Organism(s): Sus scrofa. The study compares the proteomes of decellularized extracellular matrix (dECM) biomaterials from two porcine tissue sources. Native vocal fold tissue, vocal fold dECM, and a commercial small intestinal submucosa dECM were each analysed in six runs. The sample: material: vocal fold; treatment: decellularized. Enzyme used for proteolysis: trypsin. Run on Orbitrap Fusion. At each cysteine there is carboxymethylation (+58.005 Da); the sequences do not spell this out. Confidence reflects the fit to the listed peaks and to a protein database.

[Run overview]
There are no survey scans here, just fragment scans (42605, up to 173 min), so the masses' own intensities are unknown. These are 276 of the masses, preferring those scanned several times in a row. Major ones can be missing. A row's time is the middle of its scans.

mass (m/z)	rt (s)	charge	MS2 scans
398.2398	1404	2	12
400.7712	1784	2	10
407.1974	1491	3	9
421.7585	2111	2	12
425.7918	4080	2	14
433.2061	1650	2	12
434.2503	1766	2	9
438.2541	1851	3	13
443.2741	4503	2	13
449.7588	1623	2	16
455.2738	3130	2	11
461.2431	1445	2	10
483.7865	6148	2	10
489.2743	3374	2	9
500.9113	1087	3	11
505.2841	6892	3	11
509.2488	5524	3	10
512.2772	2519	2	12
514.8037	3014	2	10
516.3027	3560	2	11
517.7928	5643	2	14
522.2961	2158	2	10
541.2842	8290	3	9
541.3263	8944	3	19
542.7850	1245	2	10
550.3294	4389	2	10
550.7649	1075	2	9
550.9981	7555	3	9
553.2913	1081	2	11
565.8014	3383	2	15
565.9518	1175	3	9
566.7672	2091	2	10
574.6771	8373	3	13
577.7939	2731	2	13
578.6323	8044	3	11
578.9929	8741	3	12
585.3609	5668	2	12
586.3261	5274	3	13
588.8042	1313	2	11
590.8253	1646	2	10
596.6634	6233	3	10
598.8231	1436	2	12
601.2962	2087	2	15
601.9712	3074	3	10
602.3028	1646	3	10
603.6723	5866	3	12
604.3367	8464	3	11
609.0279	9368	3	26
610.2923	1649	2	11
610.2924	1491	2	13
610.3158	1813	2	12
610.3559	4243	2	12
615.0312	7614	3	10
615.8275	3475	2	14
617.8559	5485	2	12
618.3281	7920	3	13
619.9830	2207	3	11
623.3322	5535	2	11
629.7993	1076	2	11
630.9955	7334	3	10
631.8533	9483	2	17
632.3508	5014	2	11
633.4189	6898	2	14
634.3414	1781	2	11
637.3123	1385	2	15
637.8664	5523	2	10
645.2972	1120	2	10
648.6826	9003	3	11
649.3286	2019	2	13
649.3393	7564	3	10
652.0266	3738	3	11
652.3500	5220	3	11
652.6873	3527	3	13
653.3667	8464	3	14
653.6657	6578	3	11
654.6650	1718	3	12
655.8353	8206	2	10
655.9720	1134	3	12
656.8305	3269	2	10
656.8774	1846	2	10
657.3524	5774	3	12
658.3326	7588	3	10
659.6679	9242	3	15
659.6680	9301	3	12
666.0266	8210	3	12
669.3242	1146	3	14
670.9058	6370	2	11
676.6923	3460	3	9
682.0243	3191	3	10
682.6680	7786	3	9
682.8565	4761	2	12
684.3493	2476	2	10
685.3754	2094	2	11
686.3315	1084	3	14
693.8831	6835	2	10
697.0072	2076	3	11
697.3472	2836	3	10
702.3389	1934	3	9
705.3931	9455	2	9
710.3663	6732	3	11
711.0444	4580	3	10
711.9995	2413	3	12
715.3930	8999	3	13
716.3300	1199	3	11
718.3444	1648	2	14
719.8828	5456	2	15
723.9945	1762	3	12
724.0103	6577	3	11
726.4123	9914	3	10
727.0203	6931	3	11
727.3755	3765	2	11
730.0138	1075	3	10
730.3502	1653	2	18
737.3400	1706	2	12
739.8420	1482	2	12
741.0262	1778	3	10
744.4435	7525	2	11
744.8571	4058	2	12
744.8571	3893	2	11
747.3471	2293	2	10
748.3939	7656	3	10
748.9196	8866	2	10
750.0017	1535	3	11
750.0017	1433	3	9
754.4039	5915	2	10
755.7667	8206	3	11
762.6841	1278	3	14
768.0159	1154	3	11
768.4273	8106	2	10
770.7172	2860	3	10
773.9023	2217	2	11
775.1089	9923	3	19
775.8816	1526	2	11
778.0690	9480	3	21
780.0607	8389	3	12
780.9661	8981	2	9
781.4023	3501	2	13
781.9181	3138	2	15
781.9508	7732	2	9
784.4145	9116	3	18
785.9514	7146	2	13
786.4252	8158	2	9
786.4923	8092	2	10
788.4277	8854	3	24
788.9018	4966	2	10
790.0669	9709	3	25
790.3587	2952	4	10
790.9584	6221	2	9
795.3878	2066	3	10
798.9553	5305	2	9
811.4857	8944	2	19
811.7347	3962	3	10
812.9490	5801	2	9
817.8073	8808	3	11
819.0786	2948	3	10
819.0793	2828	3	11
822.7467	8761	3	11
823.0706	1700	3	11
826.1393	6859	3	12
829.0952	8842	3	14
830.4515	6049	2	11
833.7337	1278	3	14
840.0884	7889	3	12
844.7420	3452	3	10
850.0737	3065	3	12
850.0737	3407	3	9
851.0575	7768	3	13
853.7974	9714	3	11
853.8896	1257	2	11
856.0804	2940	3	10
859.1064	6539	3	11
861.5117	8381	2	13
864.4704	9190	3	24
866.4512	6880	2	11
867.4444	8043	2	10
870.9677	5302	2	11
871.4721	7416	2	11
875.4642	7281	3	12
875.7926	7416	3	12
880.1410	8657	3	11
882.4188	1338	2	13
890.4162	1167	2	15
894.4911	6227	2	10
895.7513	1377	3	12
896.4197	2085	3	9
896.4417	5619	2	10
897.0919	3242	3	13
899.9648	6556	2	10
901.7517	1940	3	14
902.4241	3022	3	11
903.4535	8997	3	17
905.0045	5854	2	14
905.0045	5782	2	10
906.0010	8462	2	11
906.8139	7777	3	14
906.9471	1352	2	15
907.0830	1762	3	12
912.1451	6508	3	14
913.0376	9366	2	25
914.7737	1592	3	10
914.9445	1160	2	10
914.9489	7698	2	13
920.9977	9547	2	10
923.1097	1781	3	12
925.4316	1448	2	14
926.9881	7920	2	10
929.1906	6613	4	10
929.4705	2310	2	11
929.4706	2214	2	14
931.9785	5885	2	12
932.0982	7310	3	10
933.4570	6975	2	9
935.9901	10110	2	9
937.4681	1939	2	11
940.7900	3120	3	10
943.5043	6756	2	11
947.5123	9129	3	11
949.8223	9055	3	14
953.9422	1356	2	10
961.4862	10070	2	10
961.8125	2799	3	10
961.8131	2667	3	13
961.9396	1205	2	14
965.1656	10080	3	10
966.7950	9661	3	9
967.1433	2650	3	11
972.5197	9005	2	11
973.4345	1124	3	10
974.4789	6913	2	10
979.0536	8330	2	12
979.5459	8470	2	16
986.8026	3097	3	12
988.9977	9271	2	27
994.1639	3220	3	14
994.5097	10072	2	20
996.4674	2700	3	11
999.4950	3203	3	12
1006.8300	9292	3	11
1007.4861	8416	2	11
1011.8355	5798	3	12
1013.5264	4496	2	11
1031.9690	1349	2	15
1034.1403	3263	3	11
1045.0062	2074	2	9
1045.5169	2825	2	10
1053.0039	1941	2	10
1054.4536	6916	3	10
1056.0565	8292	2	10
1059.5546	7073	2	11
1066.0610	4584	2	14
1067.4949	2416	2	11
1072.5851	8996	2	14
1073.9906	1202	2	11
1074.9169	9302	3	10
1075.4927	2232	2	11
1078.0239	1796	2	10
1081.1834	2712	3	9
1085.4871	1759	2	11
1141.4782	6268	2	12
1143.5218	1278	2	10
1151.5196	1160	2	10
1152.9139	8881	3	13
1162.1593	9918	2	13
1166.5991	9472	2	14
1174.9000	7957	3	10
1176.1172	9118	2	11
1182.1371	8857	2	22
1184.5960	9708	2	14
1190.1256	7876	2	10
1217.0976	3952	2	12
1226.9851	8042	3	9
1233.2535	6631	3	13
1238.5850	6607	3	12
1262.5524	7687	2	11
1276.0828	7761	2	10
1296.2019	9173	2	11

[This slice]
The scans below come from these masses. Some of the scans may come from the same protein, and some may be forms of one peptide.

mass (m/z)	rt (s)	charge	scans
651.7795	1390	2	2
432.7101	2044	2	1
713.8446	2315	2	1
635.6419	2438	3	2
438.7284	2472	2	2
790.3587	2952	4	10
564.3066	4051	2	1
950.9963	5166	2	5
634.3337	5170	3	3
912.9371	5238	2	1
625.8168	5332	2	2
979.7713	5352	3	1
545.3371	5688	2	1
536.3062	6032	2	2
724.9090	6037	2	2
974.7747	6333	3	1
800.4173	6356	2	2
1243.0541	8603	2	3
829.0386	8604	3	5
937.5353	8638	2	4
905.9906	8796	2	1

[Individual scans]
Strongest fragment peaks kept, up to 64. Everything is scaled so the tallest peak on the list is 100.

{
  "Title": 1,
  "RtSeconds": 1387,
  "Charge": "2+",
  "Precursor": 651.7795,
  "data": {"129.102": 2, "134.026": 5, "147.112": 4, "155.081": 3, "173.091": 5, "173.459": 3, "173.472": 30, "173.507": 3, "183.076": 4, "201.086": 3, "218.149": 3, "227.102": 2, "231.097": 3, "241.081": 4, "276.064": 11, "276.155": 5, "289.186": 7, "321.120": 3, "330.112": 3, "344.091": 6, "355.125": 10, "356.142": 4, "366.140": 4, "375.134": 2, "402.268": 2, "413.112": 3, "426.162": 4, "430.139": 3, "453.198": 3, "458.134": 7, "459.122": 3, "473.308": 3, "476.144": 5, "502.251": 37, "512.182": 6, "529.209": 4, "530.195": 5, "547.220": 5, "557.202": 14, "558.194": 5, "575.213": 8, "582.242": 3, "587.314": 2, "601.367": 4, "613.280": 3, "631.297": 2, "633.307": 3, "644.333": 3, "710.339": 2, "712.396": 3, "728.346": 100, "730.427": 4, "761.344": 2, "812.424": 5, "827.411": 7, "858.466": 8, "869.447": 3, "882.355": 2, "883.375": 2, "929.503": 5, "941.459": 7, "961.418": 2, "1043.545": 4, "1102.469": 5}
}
Peaks accounted for:
129.102 y1-18
147.112 y1
173.091 a2
183.076 b2-18
201.086 b2
227.102 internal-PE
276.064 internal-CN
276.155 y2
344.091 b3-18
356.142 internal-EPE
375.134 internal-CNV
453.198 internal-PEPE
458.134 b4-18
459.122 b4-17
476.144 b4
502.251 y4
547.220 a5
557.202 b5-18
558.194 b5-17
575.213 b5
582.242 internal-PEPEE
613.280 y5-18
631.297 y5
710.339 y6-18
728.346 y6
827.411 y7
941.459 y8
1102.469 y9
Best candidate: EACNVPEPEEK
Probability: 99%
Protein: IQ motif containing GTPase activating protein 2 (IQGAP2, A0A8D2A983)

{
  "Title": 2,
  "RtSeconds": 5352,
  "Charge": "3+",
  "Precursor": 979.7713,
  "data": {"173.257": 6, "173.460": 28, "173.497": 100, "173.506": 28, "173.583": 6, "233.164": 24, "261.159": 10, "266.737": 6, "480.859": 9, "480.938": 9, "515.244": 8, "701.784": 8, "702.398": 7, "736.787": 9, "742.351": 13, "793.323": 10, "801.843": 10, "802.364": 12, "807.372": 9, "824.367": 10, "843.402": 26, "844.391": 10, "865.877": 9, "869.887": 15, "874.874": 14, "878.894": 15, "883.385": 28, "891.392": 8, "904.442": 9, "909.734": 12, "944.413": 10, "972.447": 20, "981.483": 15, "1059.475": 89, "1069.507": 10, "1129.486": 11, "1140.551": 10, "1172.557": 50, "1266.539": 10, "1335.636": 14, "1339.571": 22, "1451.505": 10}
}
Peaks accounted for:
233.164 a2
261.159 b2
742.351 y5
793.323 b14-17^2+
801.843 b14^2+
843.402 y6
874.874 b15-17^2+
883.385 b15^2+
972.447 y7
1059.475 y8
1069.507 b9
1140.551 b10
1172.557 y9
1335.636 y10
Best candidate: LFEGENEHLASM[Oxidation]NNYLSETYQEFR
Probability: 90%
Protein: IQ motif containing GTPase activating protein 2 (IQGAP2, A0A8D2A983)

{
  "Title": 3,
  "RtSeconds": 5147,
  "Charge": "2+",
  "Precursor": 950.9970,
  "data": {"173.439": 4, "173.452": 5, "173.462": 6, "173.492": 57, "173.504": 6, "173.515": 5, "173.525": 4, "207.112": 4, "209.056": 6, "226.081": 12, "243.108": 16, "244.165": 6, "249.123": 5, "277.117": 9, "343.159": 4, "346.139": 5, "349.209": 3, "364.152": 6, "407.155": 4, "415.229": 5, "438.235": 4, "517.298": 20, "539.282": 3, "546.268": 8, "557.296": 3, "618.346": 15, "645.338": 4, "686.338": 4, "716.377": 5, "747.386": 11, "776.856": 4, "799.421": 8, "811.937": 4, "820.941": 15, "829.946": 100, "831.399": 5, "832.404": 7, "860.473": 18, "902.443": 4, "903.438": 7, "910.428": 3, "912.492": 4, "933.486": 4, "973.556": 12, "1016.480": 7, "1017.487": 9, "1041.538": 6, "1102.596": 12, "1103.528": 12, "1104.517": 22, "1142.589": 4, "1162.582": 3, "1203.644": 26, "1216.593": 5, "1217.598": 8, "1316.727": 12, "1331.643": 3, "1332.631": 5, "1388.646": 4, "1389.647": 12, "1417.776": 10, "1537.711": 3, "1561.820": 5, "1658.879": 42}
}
Peaks accounted for:
226.081 b2-17
243.108 b2
343.159 internal-PGST
349.209 y3
517.298 y5
557.296 internal-PGSTLT
618.346 y6
747.386 y7
820.941 y16-18^2+
829.946 y16^2+
860.473 y8
910.428 b9-18
973.556 y9
1102.596 y10
1203.644 y11
1316.727 y12
1417.776 y13
1561.820 y15
1658.879 y16
Best candidate: NQPGSTLTEILETPATTK
Probability: 99%
Protein: IQ motif containing GTPase activating protein 2 (IQGAP2, A0A8D2A983)

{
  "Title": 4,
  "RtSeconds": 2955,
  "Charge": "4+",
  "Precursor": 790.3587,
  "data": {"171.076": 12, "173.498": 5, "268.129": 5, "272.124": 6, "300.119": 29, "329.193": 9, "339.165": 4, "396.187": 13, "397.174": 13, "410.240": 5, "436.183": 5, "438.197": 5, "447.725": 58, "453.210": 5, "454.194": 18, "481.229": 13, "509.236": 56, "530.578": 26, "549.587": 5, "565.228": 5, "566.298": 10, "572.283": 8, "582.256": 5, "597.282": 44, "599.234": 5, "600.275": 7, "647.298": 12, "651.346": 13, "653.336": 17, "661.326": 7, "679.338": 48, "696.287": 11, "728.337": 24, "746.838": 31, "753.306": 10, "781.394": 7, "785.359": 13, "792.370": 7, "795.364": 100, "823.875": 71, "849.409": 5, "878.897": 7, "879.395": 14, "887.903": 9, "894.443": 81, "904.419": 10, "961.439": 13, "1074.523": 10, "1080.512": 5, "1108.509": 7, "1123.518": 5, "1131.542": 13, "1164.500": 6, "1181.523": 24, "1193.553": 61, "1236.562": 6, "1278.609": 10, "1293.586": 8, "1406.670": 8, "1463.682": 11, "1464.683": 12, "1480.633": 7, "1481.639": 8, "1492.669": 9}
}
Peaks accounted for: no assignments
Best candidate: unassigned

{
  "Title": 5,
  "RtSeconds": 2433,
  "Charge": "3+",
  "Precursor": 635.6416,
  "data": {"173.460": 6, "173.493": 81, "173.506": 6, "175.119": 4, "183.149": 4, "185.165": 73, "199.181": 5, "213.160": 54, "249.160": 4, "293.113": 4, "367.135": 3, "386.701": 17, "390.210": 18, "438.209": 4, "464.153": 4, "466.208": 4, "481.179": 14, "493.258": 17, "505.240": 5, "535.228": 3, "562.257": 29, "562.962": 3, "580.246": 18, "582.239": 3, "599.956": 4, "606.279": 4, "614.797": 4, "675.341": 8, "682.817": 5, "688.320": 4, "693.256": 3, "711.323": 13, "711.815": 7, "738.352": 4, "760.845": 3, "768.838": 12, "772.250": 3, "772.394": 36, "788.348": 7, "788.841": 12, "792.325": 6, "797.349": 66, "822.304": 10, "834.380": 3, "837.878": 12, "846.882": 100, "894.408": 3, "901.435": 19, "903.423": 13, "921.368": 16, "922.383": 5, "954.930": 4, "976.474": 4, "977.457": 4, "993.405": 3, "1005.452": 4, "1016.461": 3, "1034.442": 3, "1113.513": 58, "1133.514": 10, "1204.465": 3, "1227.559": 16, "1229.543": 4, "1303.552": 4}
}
Peaks accounted for:
175.119 y1
185.165 a2
213.160 b2
367.135 internal-GN[Deamidated]GH
386.701 y8^2+
390.210 y4
505.240 y5
562.257 y6
675.341 y7
682.817 y13^2+
711.323 y14^2+
768.838 y15^2+
772.394 y8
788.348 y16-18^2+
788.841 y16-17^2+
797.349 y16^2+
837.878 y17-18^2+
846.882 y17^2+
901.435 y9
903.423 y18^2+
1016.461 y10
1113.513 y11
1133.514 b11
1227.559 y12
Best candidate: VLVGN[Deamidated]GHNPDEPLGDGASR
Probability: 95%
Protein: L-type lectin-like domain-containing protein (A0A8D1KU14)

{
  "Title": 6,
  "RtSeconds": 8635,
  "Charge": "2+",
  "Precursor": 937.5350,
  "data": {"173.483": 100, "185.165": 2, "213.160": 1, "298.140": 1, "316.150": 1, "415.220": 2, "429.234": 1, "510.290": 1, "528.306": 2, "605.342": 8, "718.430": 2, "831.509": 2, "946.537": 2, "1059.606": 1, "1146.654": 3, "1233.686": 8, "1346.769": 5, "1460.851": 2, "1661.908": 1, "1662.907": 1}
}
Peaks accounted for:
185.165 a2
213.160 b2
298.140 internal-LN[Deamidated]S-18
316.150 internal-LN[Deamidated]S
415.220 b4
429.234 internal-LN[Deamidated]SI
510.290 b5-18
528.306 b5
605.342 y5
718.430 y6
831.509 y7
946.537 y8
1146.654 y10
1233.686 y11
1346.769 y12
1661.908 y15
1662.907 y15 13C
Best candidate: VLN[Deamidated]SIISSLDLLPYGLR
Probability: 95%
Protein: IQ motif containing GTPase activating protein 2 (IQGAP2, A0A8D2A983)

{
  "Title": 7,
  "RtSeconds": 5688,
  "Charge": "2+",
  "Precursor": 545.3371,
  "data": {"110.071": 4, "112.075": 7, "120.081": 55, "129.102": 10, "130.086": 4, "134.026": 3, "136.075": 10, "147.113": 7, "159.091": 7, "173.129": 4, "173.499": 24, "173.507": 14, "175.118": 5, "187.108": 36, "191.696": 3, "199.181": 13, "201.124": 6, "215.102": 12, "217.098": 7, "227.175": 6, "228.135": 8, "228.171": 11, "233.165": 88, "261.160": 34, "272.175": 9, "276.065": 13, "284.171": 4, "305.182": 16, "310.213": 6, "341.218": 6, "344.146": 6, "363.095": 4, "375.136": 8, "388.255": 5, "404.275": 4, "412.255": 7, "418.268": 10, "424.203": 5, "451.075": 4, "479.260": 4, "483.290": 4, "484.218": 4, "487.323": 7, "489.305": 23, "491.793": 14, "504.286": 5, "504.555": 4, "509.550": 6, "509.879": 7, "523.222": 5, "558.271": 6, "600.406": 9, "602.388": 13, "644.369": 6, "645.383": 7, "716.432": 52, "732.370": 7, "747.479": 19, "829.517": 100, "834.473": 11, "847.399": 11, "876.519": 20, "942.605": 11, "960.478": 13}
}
Peaks accounted for:
120.081 F immonium
129.102 y1-18
130.086 y1-17
147.113 y1
199.181 internal-LL-28
227.175 internal-LL
228.135 internal-LN
233.165 a2
261.160 b2
305.182 y3
341.218 internal-LLN
412.255 internal-LNLA
418.268 y4
489.305 y5
602.388 y6
716.432 y7
829.517 y8
942.605 y9
Best candidate: FLLNLAIASK
Probability: 99%
Protein: Long-chain-fatty-acid--CoA ligase (ACSL5, A0A8D1ET86)
Further peaks fit a co-eluting peptide: CNVWILDGDLYHK (3+), giving b2 276.065, y2 284.171, b3 375.136, y6 732.370, y7 847.399, y8 960.478

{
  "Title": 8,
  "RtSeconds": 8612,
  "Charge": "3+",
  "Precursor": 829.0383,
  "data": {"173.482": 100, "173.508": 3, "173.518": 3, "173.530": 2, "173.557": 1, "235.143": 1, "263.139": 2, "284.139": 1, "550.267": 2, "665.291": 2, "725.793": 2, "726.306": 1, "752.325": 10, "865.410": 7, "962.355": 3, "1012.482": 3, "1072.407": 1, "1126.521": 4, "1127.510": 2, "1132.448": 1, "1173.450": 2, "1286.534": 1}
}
Peaks accounted for:
550.267 y4
665.291 y5
752.325 y6
865.410 y7
1012.482 y8
1126.521 y9
Best candidate: GLPWSCSVEDVQNFLSDCTIR
Probability: 90%
Protein: Heterogeneous nuclear ribonucleoprotein F (HNRNPF, A0A4X1U2Y8)

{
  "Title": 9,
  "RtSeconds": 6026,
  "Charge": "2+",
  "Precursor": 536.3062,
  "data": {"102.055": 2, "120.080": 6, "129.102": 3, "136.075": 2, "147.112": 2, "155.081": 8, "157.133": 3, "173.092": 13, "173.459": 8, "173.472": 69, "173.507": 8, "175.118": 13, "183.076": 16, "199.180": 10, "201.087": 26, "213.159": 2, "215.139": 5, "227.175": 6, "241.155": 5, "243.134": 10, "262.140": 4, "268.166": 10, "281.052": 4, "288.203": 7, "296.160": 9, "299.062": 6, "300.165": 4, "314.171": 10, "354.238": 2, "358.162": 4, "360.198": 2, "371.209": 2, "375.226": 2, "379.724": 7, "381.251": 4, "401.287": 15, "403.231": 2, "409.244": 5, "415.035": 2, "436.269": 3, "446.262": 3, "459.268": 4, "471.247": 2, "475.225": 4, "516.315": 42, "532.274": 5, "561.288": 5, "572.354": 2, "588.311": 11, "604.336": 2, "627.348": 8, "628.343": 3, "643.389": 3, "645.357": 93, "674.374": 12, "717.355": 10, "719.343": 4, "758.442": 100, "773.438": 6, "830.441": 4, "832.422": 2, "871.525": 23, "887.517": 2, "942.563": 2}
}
Peaks accounted for:
102.055 a1
173.092 a2
175.118 y1
183.076 b2-18
199.180 internal-IL-28
201.087 b2
215.139 internal-LE-28
227.175 internal-IL
243.134 internal-LE
288.203 y2
296.160 b3-18
314.171 b3
358.162 internal-LED
371.209 y6-17^2+
379.724 y6^2+
401.287 y3
409.244 b4-18
436.269 y7^2+
471.247 internal-ILED
516.315 y4
627.348 y5-18
645.357 y5
758.442 y6
871.525 y7
942.563 y8
Best candidate: EAILEDLLR
Probability: 99%
Protein: Long-chain-fatty-acid--CoA ligase (ACSL5, A0A8D1ET86)

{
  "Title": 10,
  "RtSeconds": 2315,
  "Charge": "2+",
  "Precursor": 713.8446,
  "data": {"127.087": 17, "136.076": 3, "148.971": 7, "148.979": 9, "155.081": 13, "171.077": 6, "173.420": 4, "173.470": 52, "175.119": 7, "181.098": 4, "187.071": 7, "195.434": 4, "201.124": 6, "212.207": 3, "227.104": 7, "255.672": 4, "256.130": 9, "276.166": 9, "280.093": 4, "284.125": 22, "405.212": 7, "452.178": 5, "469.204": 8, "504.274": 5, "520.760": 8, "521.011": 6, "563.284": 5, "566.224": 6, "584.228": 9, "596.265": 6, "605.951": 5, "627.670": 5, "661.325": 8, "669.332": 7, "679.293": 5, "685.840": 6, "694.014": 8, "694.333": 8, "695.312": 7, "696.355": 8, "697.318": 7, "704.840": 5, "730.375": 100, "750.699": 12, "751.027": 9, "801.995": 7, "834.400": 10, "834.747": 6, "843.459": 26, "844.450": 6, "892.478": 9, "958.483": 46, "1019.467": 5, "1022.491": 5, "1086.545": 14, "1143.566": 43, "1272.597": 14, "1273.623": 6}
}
Peaks accounted for:
127.087 a2
155.081 b2
175.119 y1
187.071 internal-EG
227.104 internal-PE
256.130 a3
276.166 y2
284.125 b3
405.212 y3
452.178 b5-17
469.204 b5
504.274 y4
563.284 y10-18^2+
566.224 b6-18
584.228 b6
697.318 b7
704.840 p-18^2+
730.375 y6
843.459 y7
958.483 y8
1022.491 b10
1086.545 y9
1143.566 y10
1272.597 y11
Best candidate: GPEGQDLPEVETR
Probability: 99%
Protein: Coiled-coil domain-containing protein 93 (CCDC93, A0A8D1REA9)

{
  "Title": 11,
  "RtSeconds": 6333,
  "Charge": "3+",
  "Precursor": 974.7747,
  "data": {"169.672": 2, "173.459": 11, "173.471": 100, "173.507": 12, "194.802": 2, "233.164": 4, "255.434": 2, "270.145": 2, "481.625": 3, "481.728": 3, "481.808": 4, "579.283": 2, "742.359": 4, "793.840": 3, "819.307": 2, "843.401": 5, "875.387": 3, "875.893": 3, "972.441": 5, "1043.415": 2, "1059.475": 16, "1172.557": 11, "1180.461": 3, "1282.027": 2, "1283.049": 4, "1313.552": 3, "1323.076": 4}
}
Peaks accounted for:
233.164 a2
579.283 y4
742.359 y5
793.840 b14^2+
843.401 y6
875.387 b15^2+
875.893 b15^2+ 13C
972.441 y7
1059.475 y8
1172.557 y9
Best candidate: LFEGENEHLASMNNYLSETYQEFR selected as M+1
Probability: 90%
Protein: IQ motif containing GTPase activating protein 2 (IQGAP2, A0A8D2A983)

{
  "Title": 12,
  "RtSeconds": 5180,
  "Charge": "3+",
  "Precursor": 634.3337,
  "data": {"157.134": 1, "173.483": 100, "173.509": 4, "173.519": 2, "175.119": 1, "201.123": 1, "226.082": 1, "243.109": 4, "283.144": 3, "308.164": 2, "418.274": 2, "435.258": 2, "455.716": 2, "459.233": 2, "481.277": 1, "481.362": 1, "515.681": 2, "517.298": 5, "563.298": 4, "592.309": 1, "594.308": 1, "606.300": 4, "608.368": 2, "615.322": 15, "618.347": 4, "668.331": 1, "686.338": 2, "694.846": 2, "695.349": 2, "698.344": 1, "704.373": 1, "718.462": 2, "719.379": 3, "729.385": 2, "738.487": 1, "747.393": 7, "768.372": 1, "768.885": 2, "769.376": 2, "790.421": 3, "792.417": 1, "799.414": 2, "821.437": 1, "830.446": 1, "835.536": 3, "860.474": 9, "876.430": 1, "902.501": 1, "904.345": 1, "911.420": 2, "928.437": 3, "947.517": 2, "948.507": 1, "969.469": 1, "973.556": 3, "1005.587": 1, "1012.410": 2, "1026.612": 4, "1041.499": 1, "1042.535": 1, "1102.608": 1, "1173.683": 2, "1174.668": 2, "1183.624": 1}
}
Same neutral mass as scan 3, at another charge. Recurring here: that scan's b2, y5, y6, y7, y8, y9 and y10.
Peaks accounted for:
226.082 b2-17
243.109 b2
517.298 y5
618.347 y6
698.344 b7
729.385 y7-18
747.393 y7
821.437 y16-17^2+
860.474 y8
911.420 b9-17
928.437 b9
973.556 y9
1102.608 y10
Best candidate: NQPGSTLTEILETPATTK
Probability: 90%
Protein: IQ motif containing GTPase activating protein 2 (IQGAP2, A0A8D2A983)

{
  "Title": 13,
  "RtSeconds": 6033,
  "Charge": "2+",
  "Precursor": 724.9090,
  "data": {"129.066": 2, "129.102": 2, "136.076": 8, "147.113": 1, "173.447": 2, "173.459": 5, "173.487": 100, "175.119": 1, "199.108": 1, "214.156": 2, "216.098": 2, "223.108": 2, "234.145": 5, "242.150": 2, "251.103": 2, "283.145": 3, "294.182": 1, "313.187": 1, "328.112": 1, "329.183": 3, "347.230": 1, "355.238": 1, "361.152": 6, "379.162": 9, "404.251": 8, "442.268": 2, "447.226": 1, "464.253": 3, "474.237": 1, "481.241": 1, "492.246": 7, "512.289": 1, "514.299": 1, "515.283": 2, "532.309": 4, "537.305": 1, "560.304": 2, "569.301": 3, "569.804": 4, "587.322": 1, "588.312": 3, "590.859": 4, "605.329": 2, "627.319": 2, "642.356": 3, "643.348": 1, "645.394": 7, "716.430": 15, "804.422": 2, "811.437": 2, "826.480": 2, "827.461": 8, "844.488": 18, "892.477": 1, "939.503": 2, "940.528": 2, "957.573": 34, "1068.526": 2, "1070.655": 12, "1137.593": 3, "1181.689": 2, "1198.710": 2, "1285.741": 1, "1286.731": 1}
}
Peaks accounted for:
129.102 y1-18
136.076 Y immonium
147.113 y1
214.156 internal-QI-28
216.098 internal-SQ
223.108 a2
234.145 y2
242.150 internal-QI
251.103 b2
313.187 internal-LQA
329.183 internal-SQI
347.230 y3
361.152 b3-18
379.162 b3
404.251 y4
442.268 internal-SQIL
464.253 a4
474.237 b4-18
492.246 b4
514.299 y5-18
515.283 y5-17
532.309 y5
587.322 b5-18
590.859 y11-18^2+
605.329 b5
645.394 y6
716.430 y7
804.422 b7
826.480 y8-18
827.461 y8-17
844.488 y8
957.573 y9
1070.655 y10
1181.689 y11-17
1198.710 y11
1285.741 y12
Best candidate: YSQILQALQGLSK
Probability: 99%
Protein: L-type lectin-like domain-containing protein (A0A8D1KU14)

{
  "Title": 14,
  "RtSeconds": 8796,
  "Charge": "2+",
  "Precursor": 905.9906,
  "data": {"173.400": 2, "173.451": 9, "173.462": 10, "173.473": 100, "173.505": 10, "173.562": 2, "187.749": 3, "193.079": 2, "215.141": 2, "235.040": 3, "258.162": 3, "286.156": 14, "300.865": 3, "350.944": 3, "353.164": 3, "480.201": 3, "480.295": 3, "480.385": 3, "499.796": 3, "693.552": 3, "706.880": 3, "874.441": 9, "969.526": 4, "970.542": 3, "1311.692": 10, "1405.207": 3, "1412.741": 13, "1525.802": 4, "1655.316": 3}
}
Peaks accounted for:
258.162 a2
286.156 b2
706.880 y14^2+
969.526 y9
1311.692 y13
1412.741 y14
1525.802 y15
Best candidate: VWITN[Deamidated]GGLASVFTVFAK
Probability: 80%
Close rivals: anything else - 20%
Protein: Complex I assembly factor ACAD9, mitochondrial (ACAD9, A0A8D1U5F4), if the peptide is right

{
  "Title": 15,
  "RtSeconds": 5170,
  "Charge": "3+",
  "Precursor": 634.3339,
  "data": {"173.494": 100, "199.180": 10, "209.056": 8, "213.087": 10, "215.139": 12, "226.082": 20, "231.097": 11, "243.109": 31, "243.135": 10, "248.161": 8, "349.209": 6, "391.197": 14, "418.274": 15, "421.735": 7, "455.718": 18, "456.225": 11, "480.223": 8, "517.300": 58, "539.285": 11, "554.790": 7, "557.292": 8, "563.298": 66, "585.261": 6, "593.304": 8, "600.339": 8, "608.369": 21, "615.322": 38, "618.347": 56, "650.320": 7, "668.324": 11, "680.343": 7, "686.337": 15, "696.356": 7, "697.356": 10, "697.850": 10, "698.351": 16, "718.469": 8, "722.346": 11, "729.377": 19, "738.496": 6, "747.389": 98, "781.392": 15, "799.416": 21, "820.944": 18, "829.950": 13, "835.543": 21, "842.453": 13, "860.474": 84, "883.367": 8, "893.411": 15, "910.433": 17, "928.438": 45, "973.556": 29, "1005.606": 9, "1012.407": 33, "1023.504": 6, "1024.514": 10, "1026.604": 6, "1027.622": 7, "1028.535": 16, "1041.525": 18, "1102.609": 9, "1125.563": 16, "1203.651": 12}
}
The same neutral mass as scan 3, at another charge and at about the same time. Shared peaks include that scan's y5, y6, y7, y8, y9, y10, y11 and y16^2+.
Peaks accounted for:
213.087 internal-TE-18
215.139 internal-TL
226.082 b2-17
231.097 internal-TE
243.109 b2
243.135 internal-EI
248.161 y2
349.209 y3
421.735 y8-18^2+
517.300 y5
557.292 internal-PGSTLT
585.261 b6
600.339 y6-18
618.347 y6
680.343 b7-18
698.351 b7
729.377 y7-18
747.389 y7
781.392 b8-18
820.944 y16-18^2+
829.950 y16^2+
860.474 y8
910.433 b9-18
928.438 b9
973.556 y9
1023.504 b10-18
1041.525 b10
1102.609 y10
1203.651 y11
Best candidate: NQPGSTLTEILETPATTK
Probability: 99%
Protein: IQ motif containing GTPase activating protein 2 (IQGAP2, A0A8D2A983)

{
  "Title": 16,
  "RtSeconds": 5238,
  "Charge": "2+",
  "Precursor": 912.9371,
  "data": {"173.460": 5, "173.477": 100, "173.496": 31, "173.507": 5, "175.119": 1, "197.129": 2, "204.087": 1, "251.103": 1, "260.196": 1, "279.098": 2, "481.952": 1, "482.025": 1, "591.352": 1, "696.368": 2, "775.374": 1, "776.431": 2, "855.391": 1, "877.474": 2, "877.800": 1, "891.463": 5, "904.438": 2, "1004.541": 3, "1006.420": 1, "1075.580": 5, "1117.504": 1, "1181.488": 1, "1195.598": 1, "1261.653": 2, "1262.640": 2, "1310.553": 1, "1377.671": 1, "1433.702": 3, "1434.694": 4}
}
Peaks accounted for:
251.103 a2
260.196 y2
279.098 b2
591.352 y5
776.431 y7
891.463 y8
1004.541 y9
1075.580 y10
1261.653 y12
1433.702 y14
1434.694 y14 13C
Best candidate: YDIGDGEAIDGQSLMIK
Probability: 90%
Protein: IQ motif containing GTPase activating protein 2 (IQGAP2, A0A8D2A983)

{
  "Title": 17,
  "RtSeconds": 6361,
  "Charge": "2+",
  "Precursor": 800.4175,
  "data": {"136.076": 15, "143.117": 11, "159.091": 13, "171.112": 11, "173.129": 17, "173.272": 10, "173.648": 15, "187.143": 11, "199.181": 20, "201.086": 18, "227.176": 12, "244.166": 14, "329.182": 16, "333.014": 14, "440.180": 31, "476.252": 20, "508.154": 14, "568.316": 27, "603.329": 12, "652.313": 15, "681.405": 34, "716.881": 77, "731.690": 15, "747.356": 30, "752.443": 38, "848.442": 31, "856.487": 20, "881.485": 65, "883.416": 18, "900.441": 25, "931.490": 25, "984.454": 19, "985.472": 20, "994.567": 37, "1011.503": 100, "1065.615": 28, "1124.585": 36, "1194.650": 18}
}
Peaks accounted for: no assignments
Best candidate: unassigned

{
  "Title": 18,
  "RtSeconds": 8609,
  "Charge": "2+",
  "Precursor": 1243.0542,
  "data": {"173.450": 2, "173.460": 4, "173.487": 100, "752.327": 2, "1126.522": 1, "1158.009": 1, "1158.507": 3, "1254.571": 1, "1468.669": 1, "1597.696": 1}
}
Peaks accounted for:
752.327 y6
1126.522 y9
1158.009 y19^2+
1158.507 y19^2+ 13C
1254.571 y10
1468.669 y12
1597.696 y13
Best candidate: GLPWSCSVEDVQNFLSDCTIR
Probability: 90%
Protein: Heterogeneous nuclear ribonucleoprotein F (HNRNPF, A0A4X1U2Y8)

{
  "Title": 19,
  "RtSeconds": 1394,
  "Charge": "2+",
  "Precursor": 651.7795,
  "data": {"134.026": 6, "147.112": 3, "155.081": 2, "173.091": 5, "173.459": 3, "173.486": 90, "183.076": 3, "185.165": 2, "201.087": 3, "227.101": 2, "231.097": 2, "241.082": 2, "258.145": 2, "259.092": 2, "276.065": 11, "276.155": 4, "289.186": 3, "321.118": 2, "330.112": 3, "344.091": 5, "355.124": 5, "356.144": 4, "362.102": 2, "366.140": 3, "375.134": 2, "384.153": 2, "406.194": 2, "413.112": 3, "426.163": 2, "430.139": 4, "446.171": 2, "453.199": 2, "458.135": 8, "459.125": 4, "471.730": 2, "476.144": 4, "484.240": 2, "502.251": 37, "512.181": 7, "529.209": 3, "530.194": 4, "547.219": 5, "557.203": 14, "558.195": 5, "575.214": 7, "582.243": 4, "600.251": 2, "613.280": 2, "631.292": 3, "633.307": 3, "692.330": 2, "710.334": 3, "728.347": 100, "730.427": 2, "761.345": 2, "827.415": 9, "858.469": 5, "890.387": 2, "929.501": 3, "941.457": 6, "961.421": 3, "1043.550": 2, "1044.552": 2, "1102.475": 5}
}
The same precursor as scan 1 and at about the same time. The peaks in common include that scan's y1, y2, y4, y5, y6, y7, y8 and y9.
Peaks accounted for:
147.112 y1
173.091 a2
183.076 b2-18
201.087 b2
227.101 internal-PE
231.097 internal-EE-28
241.082 internal-EE-18
258.145 y2-18
259.092 internal-EE
276.065 internal-CN
276.155 y2
344.091 b3-18
356.144 internal-EPE
362.102 b3
375.134 internal-CNV
446.171 internal-ACNV
453.199 internal-PEPE
458.135 b4-18
476.144 b4
484.240 y4-18
502.251 y4
547.219 a5
557.203 b5-18
575.214 b5
582.243 internal-PEPEE
613.280 y5-18
631.292 y5
710.334 y6-18
728.347 y6
827.415 y7
941.457 y8
1102.475 y9
Best candidate: EACNVPEPEEK
Probability: 99%
Protein: IQ motif containing GTPase activating protein 2 (IQGAP2, A0A8D2A983)

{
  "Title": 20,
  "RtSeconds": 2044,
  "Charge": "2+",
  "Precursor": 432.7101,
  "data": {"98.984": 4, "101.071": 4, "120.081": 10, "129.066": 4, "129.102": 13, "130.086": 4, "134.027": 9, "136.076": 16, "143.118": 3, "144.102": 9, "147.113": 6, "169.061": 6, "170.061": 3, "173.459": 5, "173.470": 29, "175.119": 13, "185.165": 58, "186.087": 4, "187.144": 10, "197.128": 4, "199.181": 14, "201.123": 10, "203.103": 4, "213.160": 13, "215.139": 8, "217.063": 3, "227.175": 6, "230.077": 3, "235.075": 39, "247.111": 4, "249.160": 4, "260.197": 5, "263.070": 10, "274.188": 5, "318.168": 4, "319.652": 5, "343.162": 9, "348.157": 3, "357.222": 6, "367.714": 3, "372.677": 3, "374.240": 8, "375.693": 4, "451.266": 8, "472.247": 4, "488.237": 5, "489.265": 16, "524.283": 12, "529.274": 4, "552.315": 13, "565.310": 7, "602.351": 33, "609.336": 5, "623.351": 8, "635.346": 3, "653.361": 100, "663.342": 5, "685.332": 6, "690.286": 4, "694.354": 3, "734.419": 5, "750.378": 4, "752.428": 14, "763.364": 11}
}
Peaks accounted for:
129.102 y1-18
130.086 y1-17
147.113 y1
235.075 a2
260.197 y2
263.070 b2
343.162 internal-LDN
348.157 a3
374.240 y3
489.265 y4
602.351 y5
763.364 y6
Best candidate: TCLDNLK
Probability: 99%
Protein: IQ motif containing GTPase activating protein 2 (IQGAP2, A0A8D2A983)

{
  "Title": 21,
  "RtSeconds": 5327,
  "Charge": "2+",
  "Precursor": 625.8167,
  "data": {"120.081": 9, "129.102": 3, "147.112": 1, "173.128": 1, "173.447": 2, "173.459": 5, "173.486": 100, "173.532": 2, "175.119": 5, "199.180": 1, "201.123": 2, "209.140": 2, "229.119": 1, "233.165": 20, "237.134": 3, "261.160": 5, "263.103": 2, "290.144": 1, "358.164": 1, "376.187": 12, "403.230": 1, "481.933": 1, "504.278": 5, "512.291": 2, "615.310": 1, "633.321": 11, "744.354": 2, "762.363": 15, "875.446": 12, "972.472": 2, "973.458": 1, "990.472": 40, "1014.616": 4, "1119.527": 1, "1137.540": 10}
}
Peaks accounted for:
120.081 F immonium
175.119 y1
201.123 internal-DL-28
229.119 internal-DL
233.165 a2
261.160 b2
263.103 internal-FD
290.144 y2
376.187 b3
403.230 y3
504.278 y4
615.310 y5-18
633.321 y5
744.354 y6-18
762.363 y6
875.446 y7
972.472 y8-18
990.472 y8
1119.527 y9-18
1137.540 y9
Best candidate: IFDLEETLDR
Probability: 99%
Protein: L-type lectin-like domain-containing protein (A0A8D1KU14)

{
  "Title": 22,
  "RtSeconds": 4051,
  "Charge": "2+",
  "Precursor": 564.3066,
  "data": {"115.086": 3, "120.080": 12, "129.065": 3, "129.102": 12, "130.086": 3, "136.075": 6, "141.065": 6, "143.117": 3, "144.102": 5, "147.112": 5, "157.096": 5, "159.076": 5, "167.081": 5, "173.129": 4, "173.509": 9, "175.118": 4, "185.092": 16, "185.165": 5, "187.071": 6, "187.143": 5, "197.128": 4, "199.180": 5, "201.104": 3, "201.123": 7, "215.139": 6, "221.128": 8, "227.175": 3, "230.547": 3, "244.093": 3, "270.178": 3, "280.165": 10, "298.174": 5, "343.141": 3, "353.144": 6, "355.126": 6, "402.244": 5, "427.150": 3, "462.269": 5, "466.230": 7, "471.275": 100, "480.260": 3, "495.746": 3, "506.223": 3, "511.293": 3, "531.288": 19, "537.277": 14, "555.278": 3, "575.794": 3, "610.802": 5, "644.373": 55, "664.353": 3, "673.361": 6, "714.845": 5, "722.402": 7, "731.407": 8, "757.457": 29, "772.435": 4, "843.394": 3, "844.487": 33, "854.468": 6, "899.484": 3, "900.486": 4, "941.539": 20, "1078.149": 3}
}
Peaks accounted for:
157.096 internal-PS-28
159.076 a2
167.081 internal-PS-18
173.129 internal-SI-28
175.118 y1
185.092 internal-PS
187.071 b2
199.180 internal-IL-28
201.123 internal-SI
227.175 internal-IL
244.093 internal-EN
280.165 internal-PSI-18
298.174 internal-PSI
353.144 b4-18
402.244 y3
462.269 y8-18^2+
466.230 b5-18
471.275 y8^2+
531.288 y4
644.373 y5
757.457 y6
844.487 y7
941.539 y8
Best candidate: ADPSILENLR
Probability: 99%
Protein: Coiled-coil domain-containing protein 93 (CCDC93, A0A8D1REA9)

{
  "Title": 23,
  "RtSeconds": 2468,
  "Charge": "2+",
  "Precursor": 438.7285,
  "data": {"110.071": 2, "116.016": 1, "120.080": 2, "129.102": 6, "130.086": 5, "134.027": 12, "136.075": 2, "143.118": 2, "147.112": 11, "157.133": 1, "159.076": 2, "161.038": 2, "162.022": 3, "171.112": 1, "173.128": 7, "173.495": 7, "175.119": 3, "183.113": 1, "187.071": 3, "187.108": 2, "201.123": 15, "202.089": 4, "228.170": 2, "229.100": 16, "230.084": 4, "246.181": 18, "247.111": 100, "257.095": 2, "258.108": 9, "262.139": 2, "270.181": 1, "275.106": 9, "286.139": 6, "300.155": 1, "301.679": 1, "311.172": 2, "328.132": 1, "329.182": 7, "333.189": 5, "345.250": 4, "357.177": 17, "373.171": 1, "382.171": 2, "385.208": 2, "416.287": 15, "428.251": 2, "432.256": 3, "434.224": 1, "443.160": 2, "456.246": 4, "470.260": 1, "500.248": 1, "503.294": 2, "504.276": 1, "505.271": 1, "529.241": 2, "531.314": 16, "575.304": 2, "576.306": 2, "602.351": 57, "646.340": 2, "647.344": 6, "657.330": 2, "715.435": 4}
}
Peaks accounted for:
129.102 y1-18
130.086 y1-17
134.027 a1
143.118 internal-AV-28
147.112 y1
159.076 internal-AD-28
171.112 internal-AV
187.071 internal-AD
228.170 y2-18
246.181 y2
247.111 a2
257.095 b2-18
258.108 internal-ADA
270.181 internal-AVV
275.106 b2
286.139 internal-DAV
300.155 internal-LAD
301.679 y6^2+
328.132 b3-18
345.250 y3
357.177 internal-ADAV
385.208 internal-DAVV
416.287 y4
443.160 b4-18
531.314 y5
602.351 y6
715.435 y7
Best candidate: CLADAVVK
Probability: 99%
Protein: MICOS complex subunit MIC10 (A0A8D0SUY2)

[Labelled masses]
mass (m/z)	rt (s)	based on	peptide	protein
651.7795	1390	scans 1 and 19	EACNVPEPEEK	IQGAP2
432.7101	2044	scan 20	TCLDNLK	IQGAP2
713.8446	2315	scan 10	GPEGQDLPEVETR	CCDC93
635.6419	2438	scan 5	VLVGN[Deamidated]GHNPDEPLGDGASR	L-type lectin-like domain-containing protein (A0A8D1KU14)
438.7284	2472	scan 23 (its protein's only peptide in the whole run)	CLADAVVK	MICOS complex subunit MIC10 (A0A8D0SUY2) (rests on one peptide)
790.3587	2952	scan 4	unlabelled	-
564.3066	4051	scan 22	ADPSILENLR	CCDC93
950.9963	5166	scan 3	NQPGSTLTEILETPATTK	IQGAP2
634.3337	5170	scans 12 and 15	NQPGSTLTEILETPATTK	IQGAP2
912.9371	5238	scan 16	YDIGDGEAIDGQSLMIK	IQGAP2
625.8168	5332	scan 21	IFDLEETLDR	L-type lectin-like domain-containing protein (A0A8D1KU14)
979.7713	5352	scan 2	LFEGENEHLASM[Oxidation]NNYLSETYQEFR	IQGAP2
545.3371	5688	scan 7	FLLNLAIASK	ACSL5
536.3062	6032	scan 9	EAILEDLLR	ACSL5
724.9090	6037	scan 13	YSQILQALQGLSK	L-type lectin-like domain-containing protein (A0A8D1KU14)
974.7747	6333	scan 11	LFEGENEHLASMNNYLSETYQEFR selected as M+1	IQGAP2
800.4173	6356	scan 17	unlabelled	-
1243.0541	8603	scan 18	GLPWSCSVEDVQNFLSDCTIR	HNRNPF
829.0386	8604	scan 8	GLPWSCSVEDVQNFLSDCTIR	HNRNPF
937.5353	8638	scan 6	VLN[Deamidated]SIISSLDLLPYGLR	IQGAP2
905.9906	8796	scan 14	VWITN[Deamidated]GGLASVFTVFAK (uncertain)	ACAD9, if the peptide is right

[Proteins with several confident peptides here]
- Scans 1, 2, 3, 6, 11, 12, 15, 16, 19 and 20: 6 peptides of IQ motif containing GTPase activating protein 2 (IQGAP2, A0A8D2A983). These scans cover residues 1058-1074, 1153-1176, 1181-1191, 1286-1302, 1313-1330 and 1448-1454 of its 1575 residues.
- Scans 5, 13 and 21: 3 peptides of L-type lectin-like domain-containing protein (A0A8D1KU14). These scans cover residues 175-193 and 328-350 of its 525 residues.
- Scans 7 and 9: 2 peptides of Long-chain-fatty-acid--CoA ligase (ACSL5, A0A8D1ET86). These scans cover residues 416-425 and 660-668 of its 726 residues.
- Scans 10 and 22: 2 peptides of Coiled-coil domain-containing protein 93 (CCDC93, A0A8D1REA9). These scans cover residues 6-18 and 384-393 of its 637 residues.